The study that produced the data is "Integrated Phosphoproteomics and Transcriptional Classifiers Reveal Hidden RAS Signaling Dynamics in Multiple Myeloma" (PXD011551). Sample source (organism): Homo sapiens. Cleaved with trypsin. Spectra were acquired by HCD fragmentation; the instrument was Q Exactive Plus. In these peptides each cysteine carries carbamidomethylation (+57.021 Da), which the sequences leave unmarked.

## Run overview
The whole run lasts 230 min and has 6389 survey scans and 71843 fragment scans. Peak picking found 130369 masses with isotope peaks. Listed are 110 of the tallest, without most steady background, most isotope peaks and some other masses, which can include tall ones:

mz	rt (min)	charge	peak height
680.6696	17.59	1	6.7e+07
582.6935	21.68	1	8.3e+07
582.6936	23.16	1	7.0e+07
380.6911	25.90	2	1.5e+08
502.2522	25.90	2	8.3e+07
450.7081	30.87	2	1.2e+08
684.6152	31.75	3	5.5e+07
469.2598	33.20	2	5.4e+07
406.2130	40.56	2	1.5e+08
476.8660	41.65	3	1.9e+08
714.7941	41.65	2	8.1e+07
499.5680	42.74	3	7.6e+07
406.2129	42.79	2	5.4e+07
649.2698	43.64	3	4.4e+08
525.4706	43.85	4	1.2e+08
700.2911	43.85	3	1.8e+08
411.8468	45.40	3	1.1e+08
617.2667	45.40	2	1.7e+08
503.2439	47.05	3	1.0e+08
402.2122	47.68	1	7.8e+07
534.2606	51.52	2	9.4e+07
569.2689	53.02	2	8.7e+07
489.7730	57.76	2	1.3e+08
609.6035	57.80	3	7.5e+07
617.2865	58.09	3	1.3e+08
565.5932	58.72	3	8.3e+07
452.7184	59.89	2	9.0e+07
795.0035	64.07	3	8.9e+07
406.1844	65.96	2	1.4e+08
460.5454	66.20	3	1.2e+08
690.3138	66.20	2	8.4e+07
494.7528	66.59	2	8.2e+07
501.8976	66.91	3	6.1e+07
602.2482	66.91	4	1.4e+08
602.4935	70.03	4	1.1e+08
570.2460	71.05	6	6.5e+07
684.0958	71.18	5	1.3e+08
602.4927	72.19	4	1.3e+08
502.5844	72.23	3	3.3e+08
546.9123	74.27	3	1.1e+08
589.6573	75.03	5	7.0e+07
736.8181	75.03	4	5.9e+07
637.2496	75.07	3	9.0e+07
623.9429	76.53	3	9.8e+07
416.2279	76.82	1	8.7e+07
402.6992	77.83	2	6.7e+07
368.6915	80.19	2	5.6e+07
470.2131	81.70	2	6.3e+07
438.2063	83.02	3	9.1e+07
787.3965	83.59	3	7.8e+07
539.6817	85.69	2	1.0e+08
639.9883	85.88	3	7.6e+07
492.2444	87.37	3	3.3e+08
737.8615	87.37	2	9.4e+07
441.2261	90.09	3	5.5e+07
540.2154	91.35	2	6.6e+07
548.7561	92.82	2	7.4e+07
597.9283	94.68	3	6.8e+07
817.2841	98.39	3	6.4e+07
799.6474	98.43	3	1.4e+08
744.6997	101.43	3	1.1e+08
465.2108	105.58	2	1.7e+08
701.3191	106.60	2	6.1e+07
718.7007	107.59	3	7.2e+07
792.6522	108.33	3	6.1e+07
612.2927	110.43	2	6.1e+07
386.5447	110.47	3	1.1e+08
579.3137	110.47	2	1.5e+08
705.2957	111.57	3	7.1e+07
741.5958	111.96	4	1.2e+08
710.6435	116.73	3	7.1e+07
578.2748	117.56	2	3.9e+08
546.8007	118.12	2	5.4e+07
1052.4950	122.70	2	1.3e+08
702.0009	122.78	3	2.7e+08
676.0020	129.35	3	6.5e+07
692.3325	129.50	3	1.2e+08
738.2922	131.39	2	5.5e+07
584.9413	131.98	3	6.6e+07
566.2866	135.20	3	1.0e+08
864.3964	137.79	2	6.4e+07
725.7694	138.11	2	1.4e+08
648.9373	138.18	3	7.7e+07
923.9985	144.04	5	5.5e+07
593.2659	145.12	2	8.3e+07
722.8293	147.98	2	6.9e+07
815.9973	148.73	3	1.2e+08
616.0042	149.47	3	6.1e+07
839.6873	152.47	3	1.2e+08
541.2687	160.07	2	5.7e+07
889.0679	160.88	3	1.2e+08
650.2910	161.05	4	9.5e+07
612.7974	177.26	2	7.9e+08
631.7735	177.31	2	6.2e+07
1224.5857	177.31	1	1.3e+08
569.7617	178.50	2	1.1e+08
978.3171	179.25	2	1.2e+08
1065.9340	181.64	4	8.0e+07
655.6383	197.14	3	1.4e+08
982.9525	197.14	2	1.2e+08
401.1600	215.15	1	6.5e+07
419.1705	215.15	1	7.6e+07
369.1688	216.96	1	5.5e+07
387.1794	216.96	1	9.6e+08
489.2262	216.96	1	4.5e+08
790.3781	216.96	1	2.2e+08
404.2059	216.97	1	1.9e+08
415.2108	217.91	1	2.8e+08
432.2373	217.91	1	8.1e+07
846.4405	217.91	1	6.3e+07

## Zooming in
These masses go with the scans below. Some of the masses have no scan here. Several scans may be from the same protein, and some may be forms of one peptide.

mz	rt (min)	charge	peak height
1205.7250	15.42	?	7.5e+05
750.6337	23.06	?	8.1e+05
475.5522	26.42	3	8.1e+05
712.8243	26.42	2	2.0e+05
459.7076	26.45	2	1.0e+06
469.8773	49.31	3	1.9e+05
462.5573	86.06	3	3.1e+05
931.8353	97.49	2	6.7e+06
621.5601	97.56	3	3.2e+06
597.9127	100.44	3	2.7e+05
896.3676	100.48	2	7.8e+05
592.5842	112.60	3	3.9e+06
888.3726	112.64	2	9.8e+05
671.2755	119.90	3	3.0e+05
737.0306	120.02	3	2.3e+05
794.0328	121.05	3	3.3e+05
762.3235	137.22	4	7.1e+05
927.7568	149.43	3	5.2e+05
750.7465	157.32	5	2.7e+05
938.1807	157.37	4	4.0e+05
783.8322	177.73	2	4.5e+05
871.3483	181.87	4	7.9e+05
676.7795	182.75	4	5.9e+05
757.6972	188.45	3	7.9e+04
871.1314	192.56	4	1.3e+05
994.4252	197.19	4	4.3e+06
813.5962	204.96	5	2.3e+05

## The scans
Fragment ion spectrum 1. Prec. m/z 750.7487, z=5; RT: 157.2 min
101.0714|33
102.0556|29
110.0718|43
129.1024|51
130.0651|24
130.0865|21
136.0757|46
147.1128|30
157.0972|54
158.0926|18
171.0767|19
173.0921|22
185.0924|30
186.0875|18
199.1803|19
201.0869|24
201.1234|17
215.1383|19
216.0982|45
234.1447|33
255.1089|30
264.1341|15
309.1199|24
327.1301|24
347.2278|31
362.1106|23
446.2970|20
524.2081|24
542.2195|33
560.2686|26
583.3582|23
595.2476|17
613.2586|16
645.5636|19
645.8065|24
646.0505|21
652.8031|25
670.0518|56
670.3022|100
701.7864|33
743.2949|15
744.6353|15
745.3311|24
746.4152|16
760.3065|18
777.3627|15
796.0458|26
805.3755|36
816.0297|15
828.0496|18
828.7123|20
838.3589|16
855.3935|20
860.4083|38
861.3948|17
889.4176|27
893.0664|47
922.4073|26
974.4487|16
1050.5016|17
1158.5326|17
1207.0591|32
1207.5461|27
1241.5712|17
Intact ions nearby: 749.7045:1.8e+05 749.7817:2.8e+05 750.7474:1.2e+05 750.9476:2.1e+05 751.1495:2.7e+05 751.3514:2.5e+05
Candidate: ESQNTAEIISPPS(ph)PDRPPHSQTSGSCYYHVISK - 0.55; alternatively ESQNTAEIIS(ph)PPSPDRPPHSQTSGSCYYHVISK - 0.35
Localization is not certain.
Assigned peaks, taking the likeliest candidate: 147.11 = y1, 234.14 = y2, 347.23 = y3, 446.30 = y4, 583.36 = y5, 746.42 = y6, 974.45 = y17^2, 1158.53 = y20^2, 893.07 = y23^3, 1207.55 = y32^3, 760.31 = b7, 129.10 = y1-H2O, 130.09 = y1-NH3, 215.14 = y4-NH3^2, 1241.57 = y22-H3PO4^2, 327.13 = b3-H2O, 542.22 = b5-H2O, 613.26 = b6-H2O, 743.29 = b7-NH3, 855.39 = b8-H2O, 102.06 = a1, 362.11 = internal PPS(ph), 101.07 = immonium Q, 110.07 = immonium H, 136.08 = immonium Y

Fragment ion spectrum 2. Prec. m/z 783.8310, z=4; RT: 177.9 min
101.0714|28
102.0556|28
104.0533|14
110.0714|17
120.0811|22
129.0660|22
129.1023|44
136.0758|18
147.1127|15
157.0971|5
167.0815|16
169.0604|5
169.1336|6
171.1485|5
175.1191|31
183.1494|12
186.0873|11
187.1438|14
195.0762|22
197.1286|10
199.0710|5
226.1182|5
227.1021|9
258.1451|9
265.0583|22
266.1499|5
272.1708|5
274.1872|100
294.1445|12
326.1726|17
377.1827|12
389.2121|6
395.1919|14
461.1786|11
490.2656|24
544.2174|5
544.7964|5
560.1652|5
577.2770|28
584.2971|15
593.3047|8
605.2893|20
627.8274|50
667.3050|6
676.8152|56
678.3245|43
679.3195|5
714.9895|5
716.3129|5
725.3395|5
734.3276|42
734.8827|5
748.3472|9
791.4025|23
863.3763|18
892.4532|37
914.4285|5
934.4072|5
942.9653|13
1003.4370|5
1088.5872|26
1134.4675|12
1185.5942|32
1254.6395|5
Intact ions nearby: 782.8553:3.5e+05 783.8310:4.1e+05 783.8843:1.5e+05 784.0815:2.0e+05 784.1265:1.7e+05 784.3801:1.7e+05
Candidate: AGQDM(ox)GLEHGFEKPLDSAMS(ph)AEEDTDVR isolated at M+1 - 0.80; alternatively none of these - 0.20
Assigned peaks: 175.12 = y1, 274.19 = y2, 389.21 = y3, 490.27 = y4, 605.29 = y5, 734.33 = y6, 863.38 = y7, 934.41 = y8, 129.07 = b2, 294.14 = y5-H2O^2, 716.31 = y6-H2O, 1003.44 = y9-H3PO4, 1134.47 = y10-H3PO4, 101.07 = a2, 326.17 = internal PLD, 102.06 = immonium E, 104.05 = immonium M, 110.07 = immonium H, 120.08 = immonium F

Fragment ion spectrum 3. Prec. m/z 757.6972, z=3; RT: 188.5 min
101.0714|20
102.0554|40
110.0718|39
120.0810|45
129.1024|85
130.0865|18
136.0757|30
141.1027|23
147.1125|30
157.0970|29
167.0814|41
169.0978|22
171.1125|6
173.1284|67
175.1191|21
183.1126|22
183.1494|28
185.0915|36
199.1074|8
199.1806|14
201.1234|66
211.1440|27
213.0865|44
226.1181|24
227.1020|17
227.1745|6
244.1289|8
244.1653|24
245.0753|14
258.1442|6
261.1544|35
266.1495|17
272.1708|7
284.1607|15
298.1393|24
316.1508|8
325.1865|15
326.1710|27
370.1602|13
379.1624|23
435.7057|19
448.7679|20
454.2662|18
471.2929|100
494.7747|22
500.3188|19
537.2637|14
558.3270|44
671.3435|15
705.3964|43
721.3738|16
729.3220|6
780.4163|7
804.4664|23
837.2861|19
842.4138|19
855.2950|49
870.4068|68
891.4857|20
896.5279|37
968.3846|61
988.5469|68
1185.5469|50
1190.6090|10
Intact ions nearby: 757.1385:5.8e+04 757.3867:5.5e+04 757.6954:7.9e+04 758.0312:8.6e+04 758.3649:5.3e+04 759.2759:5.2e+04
Candidate: SGS(ph)DRNSAILSDPSVFSPLNK - 0.50; alternatively S(ph)GSDRNSAILSDPSVFSPLNK - 0.30; alternatively SGSDRNS(ph)AILSDPSVFSPLNK - 0.15
Localization is not certain.
Assigned peaks, taking the likeliest candidate: 147.11 = y1, 261.15 = y2, 471.29 = y4, 558.33 = y5, 705.40 = y6, 804.47 = y7, 891.49 = y8, 988.55 = y9, 494.77 = y9^2, 1190.61 = y11, 855.30 = b8, 968.38 = b9, 129.10 = y1-H2O, 130.09 = y1-NH3, 244.13 = y2-NH3, 454.27 = y4-NH3, 837.29 = b8-H2O, 379.16 = b8-H3PO4^2, 870.41 = b9-H3PO4, 435.71 = b9-H3PO4^2, 1185.55 = b12-H3PO4, 157.10 = internal PS-CO, 167.08 = internal PS-H2O, 173.13 = internal LS-CO, 183.11 = internal LS-H2O, 183.15 = internal PL-CO, 185.09 = internal PS, 199.18 = internal IL-CO, 201.12 = internal LS, 211.14 = internal PL, 213.09 = internal DP, 227.17 = internal IL, 266.15 = internal PSV-H2O, 284.16 = internal PSV, 298.14 = internal LSD-H2O, 316.15 = internal LSD, 325.19 = internal PLN, 120.08 = immonium F

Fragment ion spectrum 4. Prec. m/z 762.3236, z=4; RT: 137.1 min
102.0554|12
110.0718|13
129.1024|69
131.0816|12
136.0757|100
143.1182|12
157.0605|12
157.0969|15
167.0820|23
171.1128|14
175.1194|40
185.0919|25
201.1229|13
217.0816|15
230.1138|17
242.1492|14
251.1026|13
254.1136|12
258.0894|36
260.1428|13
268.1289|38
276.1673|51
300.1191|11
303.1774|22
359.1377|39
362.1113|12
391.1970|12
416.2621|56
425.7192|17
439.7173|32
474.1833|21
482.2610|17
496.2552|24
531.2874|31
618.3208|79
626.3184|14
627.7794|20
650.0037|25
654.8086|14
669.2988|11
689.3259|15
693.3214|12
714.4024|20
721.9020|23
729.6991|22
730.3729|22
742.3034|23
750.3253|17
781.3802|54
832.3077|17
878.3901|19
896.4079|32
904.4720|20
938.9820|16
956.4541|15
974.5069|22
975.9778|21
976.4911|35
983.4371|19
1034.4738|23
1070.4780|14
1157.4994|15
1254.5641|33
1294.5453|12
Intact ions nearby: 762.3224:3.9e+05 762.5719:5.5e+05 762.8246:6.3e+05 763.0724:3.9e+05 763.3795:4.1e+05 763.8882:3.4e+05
Candidate: MKSSSSVTTSETQPCT(ph)PSSSDYSDLQR - 0.20; alternatively MKS(ph)SSSVTTSETQPCTPSSSDYSDLQR - 0.15; alternatively MKSS(ph)SSVTTSETQPCTPSSSDYSDLQR - 0.15; alternatively MKSSS(ph)SVTTSETQPCTPSSSDYSDLQR - 0.15; alternatively none of these - 0.35
Localization is not certain.
Assigned peaks, taking the likeliest candidate: 175.12 = y1, 303.18 = y2, 416.26 = y3, 531.29 = y4, 618.32 = y5, 781.38 = y6, 391.20 = y6^2, 896.41 = y7, 983.44 = y8, 1070.48 = y9, 1157.50 = y10, 1254.56 = y11, 627.78 = y11^2, 260.14 = b2, 878.39 = y7-H2O, 689.33 = b7-H2O, 669.30 = b13-NH3^2, 474.18 = internal PSSSD, 102.06 = immonium E, 136.08 = immonium Y

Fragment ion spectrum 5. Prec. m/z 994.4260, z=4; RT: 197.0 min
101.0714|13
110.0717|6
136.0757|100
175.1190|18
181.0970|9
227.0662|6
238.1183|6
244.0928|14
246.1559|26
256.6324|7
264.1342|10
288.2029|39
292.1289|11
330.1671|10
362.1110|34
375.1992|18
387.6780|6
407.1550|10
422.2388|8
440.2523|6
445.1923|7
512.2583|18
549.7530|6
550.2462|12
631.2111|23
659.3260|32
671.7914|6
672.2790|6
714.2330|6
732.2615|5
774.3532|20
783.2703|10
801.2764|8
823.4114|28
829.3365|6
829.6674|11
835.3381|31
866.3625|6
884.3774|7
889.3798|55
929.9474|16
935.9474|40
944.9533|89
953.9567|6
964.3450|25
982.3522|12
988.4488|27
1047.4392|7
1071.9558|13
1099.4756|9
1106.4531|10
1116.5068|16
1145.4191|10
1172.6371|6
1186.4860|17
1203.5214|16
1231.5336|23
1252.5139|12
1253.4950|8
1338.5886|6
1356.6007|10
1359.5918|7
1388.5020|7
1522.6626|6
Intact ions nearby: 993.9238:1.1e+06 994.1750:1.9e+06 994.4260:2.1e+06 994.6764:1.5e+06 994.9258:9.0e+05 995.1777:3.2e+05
Candidate: none found

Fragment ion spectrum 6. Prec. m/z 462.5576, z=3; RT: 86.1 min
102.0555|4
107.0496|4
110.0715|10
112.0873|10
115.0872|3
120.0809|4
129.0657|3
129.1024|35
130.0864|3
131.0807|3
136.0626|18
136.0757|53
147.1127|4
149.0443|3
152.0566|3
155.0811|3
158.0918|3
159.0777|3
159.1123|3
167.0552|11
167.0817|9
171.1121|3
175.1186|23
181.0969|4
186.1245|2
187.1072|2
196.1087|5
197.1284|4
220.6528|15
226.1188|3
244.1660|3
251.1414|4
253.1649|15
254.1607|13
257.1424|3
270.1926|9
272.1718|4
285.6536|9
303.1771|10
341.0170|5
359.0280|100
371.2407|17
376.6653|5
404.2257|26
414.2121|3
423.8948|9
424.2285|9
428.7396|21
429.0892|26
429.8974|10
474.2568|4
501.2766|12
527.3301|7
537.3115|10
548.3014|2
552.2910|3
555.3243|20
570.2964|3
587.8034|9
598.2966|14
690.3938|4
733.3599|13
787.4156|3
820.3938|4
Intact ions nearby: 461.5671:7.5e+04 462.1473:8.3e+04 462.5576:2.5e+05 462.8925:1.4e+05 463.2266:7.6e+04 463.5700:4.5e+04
Candidate: IRTPSYS(ph)PTQR - 0.99
Assigned peaks: 175.12 = y1, 303.18 = y2, 404.23 = y3, 501.28 = y4, 251.14 = y4^2, 270.19 = b2, 371.24 = b3, 186.12 = b3^2, 555.32 = b5, 158.09 = y1-NH3, 570.30 = y5-H3PO4, 285.65 = y5-H3PO4^2, 733.36 = y6-H3PO4, 820.39 = y7-H3PO4, 587.80 = y10-H3PO4^2, 253.16 = b2-NH3, 537.31 = b5-H2O, 787.42 = b7-H3PO4, 527.33 = a5, 429.90 = parent-H3PO4^3, 112.09 = immonium R-NH3, 136.08 = immonium Y

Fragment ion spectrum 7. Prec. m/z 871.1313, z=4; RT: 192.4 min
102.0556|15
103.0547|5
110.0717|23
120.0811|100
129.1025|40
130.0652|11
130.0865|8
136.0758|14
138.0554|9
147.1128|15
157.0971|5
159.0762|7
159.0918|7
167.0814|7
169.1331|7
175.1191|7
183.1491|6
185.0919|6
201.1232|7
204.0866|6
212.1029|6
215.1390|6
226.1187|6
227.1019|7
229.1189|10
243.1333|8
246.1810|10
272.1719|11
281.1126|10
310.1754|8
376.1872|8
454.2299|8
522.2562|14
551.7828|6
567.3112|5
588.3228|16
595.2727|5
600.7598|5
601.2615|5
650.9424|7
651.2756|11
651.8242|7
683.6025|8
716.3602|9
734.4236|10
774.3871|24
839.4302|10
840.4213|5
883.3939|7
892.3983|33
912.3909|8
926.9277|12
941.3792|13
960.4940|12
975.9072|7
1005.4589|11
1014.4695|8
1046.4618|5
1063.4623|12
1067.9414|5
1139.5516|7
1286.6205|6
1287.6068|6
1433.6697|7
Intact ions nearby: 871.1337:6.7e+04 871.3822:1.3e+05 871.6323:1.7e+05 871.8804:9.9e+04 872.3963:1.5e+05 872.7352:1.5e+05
Candidate: KVPVQEIDDDFFPS(ph)S(ph)GEEAEAASVGEGGGGGRK - 0.90
Assigned peaks: 147.11 = y1, 588.32 = y7, 774.39 = y9, 960.49 = y11, 551.78 = y13^2, 651.82 = y15^2, 683.60 = y21^3, 1139.55 = b10, 1286.62 = b11, 1433.67 = b12, 129.10 = y1-H2O, 130.09 = y1-NH3, 975.91 = y21-H3PO4^2, 912.39 = b16-H3PO4^2, 454.23 = internal PVQE, 567.31 = internal PVQEI, 102.06 = immonium E, 120.08 = immonium F

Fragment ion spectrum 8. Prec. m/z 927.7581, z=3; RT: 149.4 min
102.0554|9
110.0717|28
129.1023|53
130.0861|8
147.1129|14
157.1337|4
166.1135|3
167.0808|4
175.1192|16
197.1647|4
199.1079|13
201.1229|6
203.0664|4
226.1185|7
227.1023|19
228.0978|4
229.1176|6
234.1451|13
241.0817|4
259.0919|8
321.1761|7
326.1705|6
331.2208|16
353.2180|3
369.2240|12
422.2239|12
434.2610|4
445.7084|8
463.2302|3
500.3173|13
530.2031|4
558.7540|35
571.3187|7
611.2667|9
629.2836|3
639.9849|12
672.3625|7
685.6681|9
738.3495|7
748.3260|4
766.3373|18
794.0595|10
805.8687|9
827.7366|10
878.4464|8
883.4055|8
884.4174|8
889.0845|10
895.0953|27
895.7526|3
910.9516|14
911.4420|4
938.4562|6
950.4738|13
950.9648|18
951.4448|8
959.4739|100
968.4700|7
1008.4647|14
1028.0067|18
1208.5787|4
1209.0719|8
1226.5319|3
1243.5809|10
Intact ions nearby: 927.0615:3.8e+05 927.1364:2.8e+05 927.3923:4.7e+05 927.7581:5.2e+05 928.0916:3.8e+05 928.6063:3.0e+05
Candidate: SDTPEVHPPLPISQS(ph)PENESNDRR - 0.80; alternatively SDTPEVHPPLPIS(ph)QSPENESNDRR - 0.10
Localization is not certain.
Assigned peaks, taking the likeliest candidate: 175.12 = y1, 331.22 = y2, 166.11 = y2^2, 445.71 = y7^2, 558.75 = y9^2, 1008.46 = y17^2, 203.07 = b2, 629.28 = b6, 766.34 = b7, 910.95 = y16-H3PO4^2, 959.47 = y17-H3PO4^2, 1028.01 = y18-H3PO4^2, 611.27 = b6-H2O, 748.33 = b7-H2O, 895.10 = parent-H3PO4^3, 199.11 = internal TP, 201.12 = internal IS, 227.10 = internal PE, 229.12 = internal EV, 326.17 = internal PEV, 463.23 = internal PEVH, 102.06 = immonium E, 110.07 = immonium H

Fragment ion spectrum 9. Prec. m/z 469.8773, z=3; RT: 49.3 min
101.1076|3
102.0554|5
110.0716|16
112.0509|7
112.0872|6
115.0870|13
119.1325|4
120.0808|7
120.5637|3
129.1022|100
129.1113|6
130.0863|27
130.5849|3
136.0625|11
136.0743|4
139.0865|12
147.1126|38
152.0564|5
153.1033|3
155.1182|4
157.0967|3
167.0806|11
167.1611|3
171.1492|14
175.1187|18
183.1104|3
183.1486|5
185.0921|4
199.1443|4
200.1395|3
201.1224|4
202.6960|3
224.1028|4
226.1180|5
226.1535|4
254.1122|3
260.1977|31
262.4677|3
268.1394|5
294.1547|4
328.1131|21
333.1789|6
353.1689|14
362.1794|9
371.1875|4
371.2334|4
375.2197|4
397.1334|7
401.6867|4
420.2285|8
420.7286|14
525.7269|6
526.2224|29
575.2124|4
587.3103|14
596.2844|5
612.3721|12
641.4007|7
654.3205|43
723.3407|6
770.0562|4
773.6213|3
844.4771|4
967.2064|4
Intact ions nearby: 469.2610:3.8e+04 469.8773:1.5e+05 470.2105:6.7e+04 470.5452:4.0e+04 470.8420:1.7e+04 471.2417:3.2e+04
Candidate: (pyro)-QREEKS(ph)PDDLK - 0.99
Assigned peaks: 147.11 = y1, 260.20 = y2, 375.22 = y3, 587.31 = y5, 294.15 = y5^2, 268.14 = b2, 526.22 = b4, 654.32 = b5, 129.10 = y1-H2O, 130.09 = y1-NH3, 723.34 = b6-H3PO4, 362.18 = b6-H3PO4^2, 525.73 = b9-H3PO4^2, 328.11 = internal PDD, 101.11 = immonium K, 102.06 = immonium E, 112.09 = immonium R-NH3

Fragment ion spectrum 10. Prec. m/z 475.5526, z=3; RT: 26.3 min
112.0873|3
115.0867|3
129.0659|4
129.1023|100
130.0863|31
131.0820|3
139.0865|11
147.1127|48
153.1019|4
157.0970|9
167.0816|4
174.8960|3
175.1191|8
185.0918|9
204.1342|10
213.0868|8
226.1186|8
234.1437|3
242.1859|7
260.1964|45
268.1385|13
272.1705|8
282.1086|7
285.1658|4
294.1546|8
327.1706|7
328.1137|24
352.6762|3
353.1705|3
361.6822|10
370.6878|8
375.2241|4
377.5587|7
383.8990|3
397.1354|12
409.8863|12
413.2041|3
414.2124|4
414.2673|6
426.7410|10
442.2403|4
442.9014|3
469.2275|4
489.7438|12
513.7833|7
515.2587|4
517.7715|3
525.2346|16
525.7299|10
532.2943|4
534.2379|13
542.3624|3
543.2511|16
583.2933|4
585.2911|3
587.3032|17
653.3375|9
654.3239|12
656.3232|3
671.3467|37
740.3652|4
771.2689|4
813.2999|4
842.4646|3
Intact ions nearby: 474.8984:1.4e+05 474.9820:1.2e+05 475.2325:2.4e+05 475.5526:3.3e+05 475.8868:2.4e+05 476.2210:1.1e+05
Compared with scan 9, this peptide measures about 17.03 Da heavier. Recurring here: that scan's y1, y2, y3, y5 and y5^2. Moved by the same mass: that scan's b2 to 285.17, b4 to 543.25, b5 to 671.35.
Candidate: QREEKS(ph)PDDLK - 0.99
Assigned peaks: 147.11 = y1, 260.20 = y2, 375.22 = y3, 587.30 = y5, 294.15 = y5^2, 285.17 = b2, 414.21 = b3, 543.25 = b4, 671.35 = b5, 129.10 = y1-H2O, 130.09 = y1-NH3, 242.19 = y2-H2O, 656.32 = y6-H3PO4, 268.14 = b2-NH3, 653.34 = b5-H2O, 654.32 = b5-NH3, 327.17 = b5-H2O^2, 740.37 = b6-H3PO4, 370.69 = b6-H3PO4^2, 534.24 = b9-H3PO4^2, 515.26 = a4, 185.09 = internal PD-CO, 213.09 = internal PD, 328.11 = internal PDD, 112.09 = immonium R-NH3

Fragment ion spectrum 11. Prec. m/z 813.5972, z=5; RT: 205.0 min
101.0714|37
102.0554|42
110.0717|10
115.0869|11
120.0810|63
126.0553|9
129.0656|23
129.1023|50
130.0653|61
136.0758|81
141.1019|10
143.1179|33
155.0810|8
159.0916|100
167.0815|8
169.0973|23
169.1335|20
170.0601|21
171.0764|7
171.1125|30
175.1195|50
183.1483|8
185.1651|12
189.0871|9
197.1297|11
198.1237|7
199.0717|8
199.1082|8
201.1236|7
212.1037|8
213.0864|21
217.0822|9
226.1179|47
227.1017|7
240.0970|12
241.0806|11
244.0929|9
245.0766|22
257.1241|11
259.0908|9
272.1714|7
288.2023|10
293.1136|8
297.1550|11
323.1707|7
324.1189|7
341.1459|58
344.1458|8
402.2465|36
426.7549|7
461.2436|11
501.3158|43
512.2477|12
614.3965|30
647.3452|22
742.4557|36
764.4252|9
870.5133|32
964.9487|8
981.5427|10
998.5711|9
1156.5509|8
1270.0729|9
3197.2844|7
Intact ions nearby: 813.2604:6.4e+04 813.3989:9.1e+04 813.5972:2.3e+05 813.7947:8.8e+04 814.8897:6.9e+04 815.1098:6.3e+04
Candidate: VAYEGS(ph)DSEKGEGAEPLKVPVWEPQDWQQQLVNIR isolated at M+2 - 0.40; alternatively VAYEGSDS(ph)EKGEGAEPLKVPVWEPQDWQQQLVNIR isolated at M+2 - 0.35; alternatively VAY(ph)EGSDSEKGEGAEPLKVPVWEPQDWQQQLVNIR isolated at M+2 - 0.10
Localization is not certain.
Assigned peaks, taking the likeliest candidate: 175.12 = y1, 288.20 = y2, 402.25 = y3, 501.32 = y4, 614.40 = y5, 742.46 = y6, 870.51 = y7, 998.57 = y8, 171.11 = b2, 981.54 = y8-NH3, 143.12 = a2, 244.09 = internal GEG, 341.15 = internal PQD, 512.25 = internal PVWE, 101.07 = immonium Q, 102.06 = immonium E, 136.08 = immonium Y, 159.09 = immonium W

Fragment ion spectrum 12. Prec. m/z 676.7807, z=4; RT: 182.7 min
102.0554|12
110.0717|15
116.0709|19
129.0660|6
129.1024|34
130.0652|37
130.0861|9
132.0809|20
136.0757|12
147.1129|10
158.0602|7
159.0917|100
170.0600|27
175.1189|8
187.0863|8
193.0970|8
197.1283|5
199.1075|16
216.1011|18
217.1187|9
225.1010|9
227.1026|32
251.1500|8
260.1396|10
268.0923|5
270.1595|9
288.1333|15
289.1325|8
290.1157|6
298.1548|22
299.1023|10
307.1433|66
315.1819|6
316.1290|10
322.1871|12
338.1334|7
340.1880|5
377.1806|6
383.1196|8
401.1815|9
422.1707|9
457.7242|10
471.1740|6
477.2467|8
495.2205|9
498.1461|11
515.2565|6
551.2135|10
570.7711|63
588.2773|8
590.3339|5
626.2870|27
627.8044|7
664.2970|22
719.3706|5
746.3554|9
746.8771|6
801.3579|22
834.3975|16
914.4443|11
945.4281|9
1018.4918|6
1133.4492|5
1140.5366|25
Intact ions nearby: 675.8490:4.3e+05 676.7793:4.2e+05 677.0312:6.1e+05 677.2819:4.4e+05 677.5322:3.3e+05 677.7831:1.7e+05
Candidate: WKGYTS(ph)DDDTWEPEIHLEDCK - 0.30; alternatively WKGYTSDDDT(ph)WEPEIHLEDCK - 0.25; alternatively WKGY(ph)TSDDDTWEPEIHLEDCK - 0.15; alternatively WKGYT(ph)SDDDTWEPEIHLEDCK - 0.15
Localization is not certain.
Assigned peaks, taking the likeliest candidate: 147.11 = y1, 307.14 = y2, 422.17 = y3, 551.21 = y4, 664.30 = y5, 801.36 = y6, 401.18 = y6^2, 914.44 = y7, 457.72 = y7^2, 1140.54 = y9, 570.77 = y9^2, 315.18 = b2, 129.10 = y1-H2O, 130.09 = y1-NH3, 289.13 = y2-H2O, 290.12 = y2-NH3, 626.29 = y10-H2O^2, 298.15 = b2-NH3, 1133.45 = b18-NH3^2, 199.11 = internal EP-CO, 227.10 = internal EP, 251.15 = internal IH, 260.14 = internal TW-CO, 288.13 = internal TW, 316.13 = internal WE, 340.19 = internal PEI, 477.25 = internal PEIH, 495.22 = internal HLED, 590.33 = internal PEIHL, 719.37 = internal PEIHLE, 102.06 = immonium E, 110.07 = immonium H, 136.08 = immonium Y, 159.09 = immonium W

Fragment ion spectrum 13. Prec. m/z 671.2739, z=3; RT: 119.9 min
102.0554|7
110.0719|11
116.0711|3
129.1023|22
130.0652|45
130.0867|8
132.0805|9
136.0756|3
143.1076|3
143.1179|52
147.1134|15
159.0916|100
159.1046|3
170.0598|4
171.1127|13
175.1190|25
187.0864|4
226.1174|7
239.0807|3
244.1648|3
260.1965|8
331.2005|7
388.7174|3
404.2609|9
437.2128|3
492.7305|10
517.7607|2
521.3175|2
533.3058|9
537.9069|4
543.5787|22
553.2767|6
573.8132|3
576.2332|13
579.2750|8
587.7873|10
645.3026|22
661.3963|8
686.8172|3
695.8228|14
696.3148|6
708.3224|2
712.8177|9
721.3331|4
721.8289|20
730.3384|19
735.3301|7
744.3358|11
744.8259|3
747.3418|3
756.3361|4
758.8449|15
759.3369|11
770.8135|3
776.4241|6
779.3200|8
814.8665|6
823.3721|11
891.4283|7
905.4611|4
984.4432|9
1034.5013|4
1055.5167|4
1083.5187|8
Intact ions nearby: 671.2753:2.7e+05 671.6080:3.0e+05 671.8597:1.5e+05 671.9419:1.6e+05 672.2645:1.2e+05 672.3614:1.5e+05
Candidate: GLWS(ph)TDS(ph)AEEDKETKR - 0.98
Assigned peaks: 175.12 = y1, 404.26 = y3, 533.31 = y4, 661.40 = y5, 331.20 = y5^2, 776.42 = y6, 388.72 = y6^2, 905.46 = y7, 1034.50 = y8, 517.76 = y8^2, 553.28 = y9^2, 744.83 = y12^2, 171.11 = b2, 587.79 = y10-H3PO4^2, 645.30 = y11-H3PO4^2, 695.82 = y12-H3PO4^2, 779.32 = y13-H3PO4^2, 143.12 = a2, 102.06 = immonium E, 159.09 = immonium W

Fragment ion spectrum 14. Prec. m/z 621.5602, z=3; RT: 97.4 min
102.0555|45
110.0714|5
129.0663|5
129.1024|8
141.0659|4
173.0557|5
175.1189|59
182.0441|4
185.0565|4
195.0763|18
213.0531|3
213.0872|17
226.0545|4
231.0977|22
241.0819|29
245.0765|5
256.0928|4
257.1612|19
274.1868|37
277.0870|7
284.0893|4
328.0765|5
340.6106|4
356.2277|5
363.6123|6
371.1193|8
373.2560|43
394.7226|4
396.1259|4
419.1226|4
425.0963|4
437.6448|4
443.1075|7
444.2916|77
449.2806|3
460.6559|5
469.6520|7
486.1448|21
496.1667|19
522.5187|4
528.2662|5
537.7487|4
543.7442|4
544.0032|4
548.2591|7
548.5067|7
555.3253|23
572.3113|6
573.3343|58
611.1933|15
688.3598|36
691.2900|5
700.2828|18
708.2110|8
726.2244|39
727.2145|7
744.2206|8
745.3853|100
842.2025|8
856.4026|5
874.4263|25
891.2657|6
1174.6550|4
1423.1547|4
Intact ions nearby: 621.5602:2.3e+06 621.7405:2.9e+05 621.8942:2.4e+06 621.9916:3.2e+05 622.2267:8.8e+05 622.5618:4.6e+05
Candidate: EEAS(ph)DDDM(ox)EGDEAVVR - 0.99
Assigned peaks: 175.12 = y1, 274.19 = y2, 373.26 = y3, 444.29 = y4, 573.33 = y5, 688.36 = y6, 745.39 = y7, 874.43 = y8, 842.20 = b7, 257.16 = y2-NH3, 356.23 = y3-NH3, 555.33 = y5-H2O, 241.08 = b2-H2O, 891.27 = b8-H3PO4, 102.06 = a1, 231.10 = a2, 173.06 = internal GD, 245.08 = internal DE, 277.09 = internal M(ox)E

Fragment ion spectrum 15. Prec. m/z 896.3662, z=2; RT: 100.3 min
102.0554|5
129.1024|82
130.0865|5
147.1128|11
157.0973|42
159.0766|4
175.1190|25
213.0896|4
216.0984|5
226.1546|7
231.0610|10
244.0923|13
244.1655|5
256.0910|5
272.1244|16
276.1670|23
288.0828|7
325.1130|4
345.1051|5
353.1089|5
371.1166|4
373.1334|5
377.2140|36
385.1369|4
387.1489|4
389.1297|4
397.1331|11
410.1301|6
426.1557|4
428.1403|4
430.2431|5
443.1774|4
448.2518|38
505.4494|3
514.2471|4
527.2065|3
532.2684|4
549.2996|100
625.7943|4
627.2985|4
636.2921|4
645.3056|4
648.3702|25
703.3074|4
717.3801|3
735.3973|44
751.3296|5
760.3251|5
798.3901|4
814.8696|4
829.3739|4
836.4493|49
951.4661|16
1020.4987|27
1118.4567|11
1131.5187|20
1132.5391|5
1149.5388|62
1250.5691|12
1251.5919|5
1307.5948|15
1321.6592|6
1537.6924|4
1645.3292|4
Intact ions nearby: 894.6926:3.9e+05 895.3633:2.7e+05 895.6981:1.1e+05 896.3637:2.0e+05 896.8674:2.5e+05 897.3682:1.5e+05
Candidate: GVDDGTES(ph)DTSVTATTR - 0.99
Assigned peaks: 175.12 = y1, 276.17 = y2, 377.21 = y3, 448.25 = y4, 549.30 = y5, 648.37 = y6, 735.40 = y7, 836.45 = y8, 951.47 = y9, 157.10 = b2, 272.12 = b3, 387.15 = b4, 430.24 = y4-H2O, 532.27 = y5-NH3, 1020.50 = y10-H3PO4, 1149.54 = y11-H3PO4, 625.79 = y12-H3PO4^2, 1307.59 = y13-H3PO4, 527.21 = b6-H2O, 129.10 = a2, 159.08 = internal GT, 231.06 = internal DD, 288.08 = internal DDG, 389.13 = internal DDGT, 102.06 = immonium E

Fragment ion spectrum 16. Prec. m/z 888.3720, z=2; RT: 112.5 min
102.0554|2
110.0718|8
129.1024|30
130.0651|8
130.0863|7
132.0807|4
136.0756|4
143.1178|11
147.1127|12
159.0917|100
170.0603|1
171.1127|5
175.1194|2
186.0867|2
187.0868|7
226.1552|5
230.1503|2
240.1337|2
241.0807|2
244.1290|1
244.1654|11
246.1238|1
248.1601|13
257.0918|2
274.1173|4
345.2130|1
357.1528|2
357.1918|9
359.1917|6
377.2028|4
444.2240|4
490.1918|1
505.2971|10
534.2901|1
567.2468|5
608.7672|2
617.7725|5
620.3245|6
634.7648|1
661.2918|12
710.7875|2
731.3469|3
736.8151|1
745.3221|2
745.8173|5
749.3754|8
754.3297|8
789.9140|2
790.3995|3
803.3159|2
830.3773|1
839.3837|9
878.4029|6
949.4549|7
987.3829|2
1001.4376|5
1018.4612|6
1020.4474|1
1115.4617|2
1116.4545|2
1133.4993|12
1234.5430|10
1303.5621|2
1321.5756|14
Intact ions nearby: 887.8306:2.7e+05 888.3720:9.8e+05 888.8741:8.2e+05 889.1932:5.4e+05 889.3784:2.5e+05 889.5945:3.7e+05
Candidate: GLWSTDS(ph)AEEDKETK - 0.98
Assigned peaks: 147.11 = y1, 248.16 = y2, 377.20 = y3, 505.30 = y4, 620.32 = y5, 878.40 = y7, 949.45 = y8, 1116.45 = y9, 803.32 = y13^2, 171.11 = b2, 357.19 = b3, 444.22 = b4, 129.10 = y1-H2O, 130.09 = y1-NH3, 230.15 = y2-H2O, 359.19 = y3-H2O, 1018.46 = y9-H3PO4, 1133.50 = y10-H3PO4, 567.25 = y10-H3PO4^2, 1234.54 = y11-H3PO4, 617.77 = y11-H3PO4^2, 1321.58 = y12-H3PO4, 661.29 = y12-H3PO4^2, 754.33 = y13-H3PO4^2, 143.12 = a2, 839.38 = parent-H3PO4^2, 244.13 = internal DK, 246.12 = internal WS-CO, 274.12 = internal WS, 490.19 = internal WSTD, 102.06 = immonium E, 159.09 = immonium W

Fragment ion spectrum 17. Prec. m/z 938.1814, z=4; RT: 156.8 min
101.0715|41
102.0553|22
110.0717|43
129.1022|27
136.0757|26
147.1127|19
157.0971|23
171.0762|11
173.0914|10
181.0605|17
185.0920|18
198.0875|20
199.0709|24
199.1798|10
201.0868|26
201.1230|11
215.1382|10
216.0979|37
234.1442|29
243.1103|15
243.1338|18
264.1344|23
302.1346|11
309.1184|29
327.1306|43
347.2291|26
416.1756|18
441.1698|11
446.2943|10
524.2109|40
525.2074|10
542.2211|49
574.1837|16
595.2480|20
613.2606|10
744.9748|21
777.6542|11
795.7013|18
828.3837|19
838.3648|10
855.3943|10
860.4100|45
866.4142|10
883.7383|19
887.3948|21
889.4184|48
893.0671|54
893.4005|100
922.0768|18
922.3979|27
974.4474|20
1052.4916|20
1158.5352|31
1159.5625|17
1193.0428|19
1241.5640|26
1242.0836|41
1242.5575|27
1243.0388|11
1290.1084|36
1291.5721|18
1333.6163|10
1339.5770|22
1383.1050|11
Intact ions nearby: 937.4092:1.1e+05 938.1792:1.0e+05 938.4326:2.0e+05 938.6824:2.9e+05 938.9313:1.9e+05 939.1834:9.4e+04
Candidate: ESQNTAEIISPPS(ph)PDRPPHSQTSGSCYYHVISK - 0.85; alternatively none of these - 0.15
Assigned peaks: 147.11 = y1, 234.14 = y2, 347.23 = y3, 446.29 = y4, 974.45 = y17^2, 1052.49 = y18^2, 1158.54 = y20^2, 893.07 = y23^3, 922.08 = y24^3, 129.10 = y1-H2O, 215.14 = y4-NH3^2, 1193.04 = y21-H3PO4^2, 1241.56 = y22-H3PO4^2, 1290.11 = y23-H3PO4^2, 1333.62 = y24-H3PO4^2, 199.07 = b2-H2O, 327.13 = b3-H2O, 441.17 = b4-H2O, 542.22 = b5-H2O, 613.26 = b6-H2O, 855.39 = b8-H2O, 893.40 = b16-NH3^2, 102.06 = a1, 157.10 = internal SP-CO, 173.09 = internal TA, 185.09 = internal SP, 198.09 = internal SQ-H2O, 201.09 = internal AE, 201.12 = internal IS, 216.10 = internal SQ, 243.11 = internal QN, 243.13 = internal EI, 302.13 = internal TAE, 416.18 = internal NTAE, 101.07 = immonium Q, 110.07 = immonium H, 136.08 = immonium Y

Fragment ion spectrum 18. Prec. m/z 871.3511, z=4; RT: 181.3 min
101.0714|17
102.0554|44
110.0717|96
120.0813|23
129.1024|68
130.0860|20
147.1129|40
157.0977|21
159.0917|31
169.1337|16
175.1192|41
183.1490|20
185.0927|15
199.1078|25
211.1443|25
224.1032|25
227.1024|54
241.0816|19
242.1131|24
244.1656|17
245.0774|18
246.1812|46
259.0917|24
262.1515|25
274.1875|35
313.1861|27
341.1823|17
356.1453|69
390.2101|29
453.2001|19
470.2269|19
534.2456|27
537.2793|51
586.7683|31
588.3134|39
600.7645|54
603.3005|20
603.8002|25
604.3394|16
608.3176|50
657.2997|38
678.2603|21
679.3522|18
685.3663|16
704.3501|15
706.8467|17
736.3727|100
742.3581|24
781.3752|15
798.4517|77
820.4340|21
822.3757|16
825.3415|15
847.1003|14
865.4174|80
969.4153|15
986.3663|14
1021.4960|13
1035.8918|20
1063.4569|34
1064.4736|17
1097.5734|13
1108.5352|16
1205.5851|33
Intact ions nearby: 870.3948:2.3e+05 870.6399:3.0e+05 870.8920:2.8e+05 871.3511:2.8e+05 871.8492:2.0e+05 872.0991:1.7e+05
Candidate: VGGGGTAGGDRWEGEDEDEDVKDNWDDDDDEK - 0.35; alternatively none of these - 0.65
Assigned peaks: 147.11 = y1, 157.10 = b2, 600.76 = b13^2, 130.09 = y1-NH3, 986.37 = b20-H2O^2, 129.10 = a2, 102.06 = immonium E, 159.09 = immonium W

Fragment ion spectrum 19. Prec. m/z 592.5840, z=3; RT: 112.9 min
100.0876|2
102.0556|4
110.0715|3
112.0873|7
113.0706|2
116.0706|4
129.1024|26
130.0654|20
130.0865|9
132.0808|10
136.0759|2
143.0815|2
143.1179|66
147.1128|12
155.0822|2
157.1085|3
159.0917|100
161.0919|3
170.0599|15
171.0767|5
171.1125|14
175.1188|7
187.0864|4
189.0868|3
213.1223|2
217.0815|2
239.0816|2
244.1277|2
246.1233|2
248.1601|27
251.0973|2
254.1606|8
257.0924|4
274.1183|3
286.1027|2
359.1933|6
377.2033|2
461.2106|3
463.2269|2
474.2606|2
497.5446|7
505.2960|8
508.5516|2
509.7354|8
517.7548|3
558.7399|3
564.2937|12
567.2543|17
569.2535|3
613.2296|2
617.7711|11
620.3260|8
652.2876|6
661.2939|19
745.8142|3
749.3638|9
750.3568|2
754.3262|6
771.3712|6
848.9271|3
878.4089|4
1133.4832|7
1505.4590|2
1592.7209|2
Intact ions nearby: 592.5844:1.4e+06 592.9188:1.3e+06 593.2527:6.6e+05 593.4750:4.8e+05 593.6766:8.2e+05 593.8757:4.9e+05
Same neutral mass as scan 16, at another charge and at about the same time. The peaks in common include scan 16's b2, y1, y2, y3, y4, y5 and y7.
Candidate: GLWSTDS(ph)AEEDKETK - 0.99
Assigned peaks: 147.11 = y1, 248.16 = y2, 377.20 = y3, 505.30 = y4, 620.33 = y5, 749.36 = y6, 878.41 = y7, 171.11 = b2, 129.10 = y1-H2O, 130.09 = y1-NH3, 116.07 = y2-NH3^2, 359.19 = y3-H2O, 509.74 = y9-H3PO4^2, 1133.48 = y10-H3PO4, 567.25 = y10-H3PO4^2, 617.77 = y11-H3PO4^2, 661.29 = y12-H3PO4^2, 754.33 = y13-H3PO4^2, 143.12 = a2, 161.09 = internal ST-CO, 171.08 = internal ST-H2O, 189.09 = internal ST, 217.08 = internal TD, 244.13 = internal DK, 246.12 = internal WS-CO, 274.12 = internal WS, 102.06 = immonium E, 159.09 = immonium W

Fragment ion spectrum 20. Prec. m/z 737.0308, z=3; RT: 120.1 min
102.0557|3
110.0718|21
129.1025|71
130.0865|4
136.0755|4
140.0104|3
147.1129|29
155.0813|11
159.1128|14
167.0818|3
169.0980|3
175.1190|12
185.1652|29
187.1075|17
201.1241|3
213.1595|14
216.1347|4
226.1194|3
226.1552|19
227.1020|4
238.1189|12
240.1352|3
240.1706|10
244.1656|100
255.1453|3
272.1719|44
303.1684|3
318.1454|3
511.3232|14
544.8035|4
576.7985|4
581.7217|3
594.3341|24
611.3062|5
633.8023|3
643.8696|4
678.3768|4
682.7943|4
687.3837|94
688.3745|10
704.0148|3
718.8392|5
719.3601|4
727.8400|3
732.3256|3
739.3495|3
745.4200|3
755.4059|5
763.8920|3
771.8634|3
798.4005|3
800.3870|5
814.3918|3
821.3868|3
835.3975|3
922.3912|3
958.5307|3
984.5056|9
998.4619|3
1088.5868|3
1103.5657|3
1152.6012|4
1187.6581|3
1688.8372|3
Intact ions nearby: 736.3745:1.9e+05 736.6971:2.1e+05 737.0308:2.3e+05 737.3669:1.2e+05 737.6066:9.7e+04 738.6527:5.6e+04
Candidate: VLSSKS(ph)SEGSAHNVAYPGIPK isolated at M+1 - 0.40; alternatively VLSSKSSEGS(ph)AHNVAYPGIPK isolated at M+1 - 0.20; alternatively VLSSKSS(ph)EGSAHNVAYPGIPK isolated at M+1 - 0.10; alternatively VLS(ph)SKSSEGSAHNVAYPGIPK isolated at M+1 - 0.10; alternatively none of these - 0.20
Localization is not certain.
Assigned peaks, taking the likeliest candidate: 147.11 = y1, 244.17 = y2, 511.32 = y5, 745.42 = y7, 958.53 = y9, 998.46 = y19^2, 213.16 = b2, 682.79 = b13^2, 732.33 = b14^2, 129.10 = y1-H2O, 130.09 = y1-NH3, 226.16 = y2-H2O, 798.40 = y16-H3PO4^2, 633.80 = b13-H3PO4^2, 800.39 = b16-H3PO4^2, 185.17 = a2, 303.17 = internal SSK, 318.15 = internal YPG, 102.06 = immonium E, 110.07 = immonium H, 136.08 = immonium Y

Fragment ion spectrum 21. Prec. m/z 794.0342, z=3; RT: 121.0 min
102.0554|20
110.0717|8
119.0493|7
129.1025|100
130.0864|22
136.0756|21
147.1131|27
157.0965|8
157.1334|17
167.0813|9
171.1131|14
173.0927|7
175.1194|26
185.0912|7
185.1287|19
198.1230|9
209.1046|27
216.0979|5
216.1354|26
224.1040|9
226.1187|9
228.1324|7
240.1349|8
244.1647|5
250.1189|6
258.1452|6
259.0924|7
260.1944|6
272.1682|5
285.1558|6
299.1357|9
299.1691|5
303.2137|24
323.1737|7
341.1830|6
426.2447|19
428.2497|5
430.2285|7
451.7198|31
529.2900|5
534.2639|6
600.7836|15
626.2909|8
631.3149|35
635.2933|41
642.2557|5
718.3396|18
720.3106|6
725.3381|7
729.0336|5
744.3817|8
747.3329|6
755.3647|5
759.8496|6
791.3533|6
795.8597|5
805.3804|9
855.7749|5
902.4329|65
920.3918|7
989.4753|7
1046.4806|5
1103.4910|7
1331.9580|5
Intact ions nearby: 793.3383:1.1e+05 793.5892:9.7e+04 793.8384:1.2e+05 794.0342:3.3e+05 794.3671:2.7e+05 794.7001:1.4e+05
Candidate: ALSSAVQASPTS(ph)PGGSPSSPSSGQR - 0.60; alternatively ALSSAVQAS(ph)PTSPGGSPSSPSSGQR - 0.30
Localization is not certain.
Assigned peaks, taking the likeliest candidate: 175.12 = y1, 534.26 = y5, 631.31 = y6, 718.34 = y7, 805.38 = y8, 902.43 = y9, 451.72 = y9^2, 989.48 = y10, 1046.48 = y11, 600.78 = y13^2, 185.13 = b2, 430.23 = b5, 529.29 = b6, 635.29 = y14-H3PO4^2, 341.18 = b4-H2O, 157.13 = a2, 244.16 = a3, 240.13 = internal SAV-H2O, 258.15 = internal SAV, 299.14 = internal PGGS, 299.17 = internal AVQ

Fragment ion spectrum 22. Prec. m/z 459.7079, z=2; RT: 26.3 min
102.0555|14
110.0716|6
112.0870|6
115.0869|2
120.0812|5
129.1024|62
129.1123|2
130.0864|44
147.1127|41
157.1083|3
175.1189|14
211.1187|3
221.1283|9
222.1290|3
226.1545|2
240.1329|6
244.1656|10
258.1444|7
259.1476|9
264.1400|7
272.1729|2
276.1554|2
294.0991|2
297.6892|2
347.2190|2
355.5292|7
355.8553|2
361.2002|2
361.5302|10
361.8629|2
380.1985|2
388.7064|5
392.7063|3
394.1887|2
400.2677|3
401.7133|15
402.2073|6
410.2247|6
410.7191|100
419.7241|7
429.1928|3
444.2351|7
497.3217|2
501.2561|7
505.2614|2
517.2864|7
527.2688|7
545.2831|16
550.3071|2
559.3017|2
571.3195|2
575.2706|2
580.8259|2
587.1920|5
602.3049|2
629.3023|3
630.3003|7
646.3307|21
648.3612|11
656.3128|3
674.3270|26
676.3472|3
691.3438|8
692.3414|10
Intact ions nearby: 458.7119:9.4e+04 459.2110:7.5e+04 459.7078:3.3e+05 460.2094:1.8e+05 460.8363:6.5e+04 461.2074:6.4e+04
Candidate: RAFS(ph)TEK - 0.80; alternatively RAFST(ph)EK - 0.15
Localization is not certain.
Assigned peaks, taking the likeliest candidate: 147.11 = y1, 276.16 = y2, 129.10 = y1-H2O, 130.09 = y1-NH3, 258.14 = y2-H2O, 211.12 = b2-NH3, 444.24 = b4-H3PO4, 545.28 = b5-H3PO4, 674.33 = b6-H3PO4, 129.11 = a1, 347.22 = a3, 410.72 = parent-H3PO4^2, 102.06 = immonium E, 112.09 = immonium R-NH3, 120.08 = immonium F

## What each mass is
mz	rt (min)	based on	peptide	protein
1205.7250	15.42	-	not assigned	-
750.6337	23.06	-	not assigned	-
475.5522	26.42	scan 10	QREEKS(ph)PDDLK	MPHOSPH8
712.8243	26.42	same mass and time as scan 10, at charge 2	QREEKS(ph)PDDLK	MPHOSPH8
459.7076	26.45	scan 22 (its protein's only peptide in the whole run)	RAFS(ph)TEK (site uncertain)	ACTR10 (rests on one peptide)
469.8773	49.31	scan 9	(pyro)-QREEKS(ph)PDDLK	MPHOSPH8
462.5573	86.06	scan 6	IRTPSYS(ph)PTQR	KMT2A
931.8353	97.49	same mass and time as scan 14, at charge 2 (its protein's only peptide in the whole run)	EEAS(ph)DDDM(ox)EGDEAVVR	SNRNP200 (rests on one peptide)
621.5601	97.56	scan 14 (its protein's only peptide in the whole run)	EEAS(ph)DDDM(ox)EGDEAVVR	SNRNP200 (rests on one peptide)
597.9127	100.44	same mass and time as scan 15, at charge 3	GVDDGTES(ph)DTSVTATTR	KMT2A
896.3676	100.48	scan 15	GVDDGTES(ph)DTSVTATTR	KMT2A
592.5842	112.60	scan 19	GLWSTDS(ph)AEEDKETK	MPHOSPH8
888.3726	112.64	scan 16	GLWSTDS(ph)AEEDKETK	MPHOSPH8
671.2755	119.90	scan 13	GLWS(ph)TDS(ph)AEEDKETKR	MPHOSPH8
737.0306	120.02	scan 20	VLSSKS(ph)SEGSAHNVAYPGIPK isolated at M+1 (only a guess)	KMT2A, if the peptide is right
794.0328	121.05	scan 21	ALSSAVQASPTS(ph)PGGSPSSPSSGQR (site uncertain)	KMT2A
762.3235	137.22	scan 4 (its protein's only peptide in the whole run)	MKSSSSVTTSETQPCT(ph)PSSSDYSDLQR (only a guess)	VASP, if the peptide is right (rests on one peptide)
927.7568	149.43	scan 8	SDTPEVHPPLPISQS(ph)PENESNDRR (site uncertain)	KMT2A
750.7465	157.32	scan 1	ESQNTAEIISPPS(ph)PDRPPHSQTSGSCYYHVISK (site uncertain)	KMT2A
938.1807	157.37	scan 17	ESQNTAEIISPPS(ph)PDRPPHSQTSGSCYYHVISK	KMT2A
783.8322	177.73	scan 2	AGQDM(ox)GLEHGFEKPLDSAMS(ph)AEEDTDVR isolated at M+1 (uncertain)	MPHOSPH8, if the peptide is right
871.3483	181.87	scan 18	VGGGGTAGGDRWEGEDEDEDVKDNWDDDDDEK (only a guess)	-
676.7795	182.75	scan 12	WKGYTS(ph)DDDTWEPEIHLEDCK (site uncertain)	MPHOSPH8
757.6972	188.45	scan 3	SGS(ph)DRNSAILSDPSVFSPLNK (site uncertain)	KMT2A
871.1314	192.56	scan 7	KVPVQEIDDDFFPS(ph)S(ph)GEEAEAASVGEGGGGGRK	ERCC6
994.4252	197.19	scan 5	not assigned	-
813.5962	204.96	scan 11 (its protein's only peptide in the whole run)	VAYEGS(ph)DSEKGEGAEPLKVPVWEPQDWQQQLVNIR isolated at M+2 (site uncertain)	NTHL1 (rests on one peptide)

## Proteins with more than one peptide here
- Scans 1, 3, 6, 8, 15, 17 and 21: 6 peptides of Histone-lysine N-methyltransferase 2A (KMT2A, Q03164). These scans cover residues 181-201, 504-527, 2109-2141, 2145-2155, 2719-2735 and 3500-3524 of its 3969 residues. Scan 20 may belong here too.
- Scans 9, 10, 12, 13, 16 and 19: 4 peptides of M-phase phosphoprotein 8 (MPHOSPH8, Q99549). These scans cover residues 80-100, 159-169 and 397-412 of its 860 residues. Scan 2 may belong here too.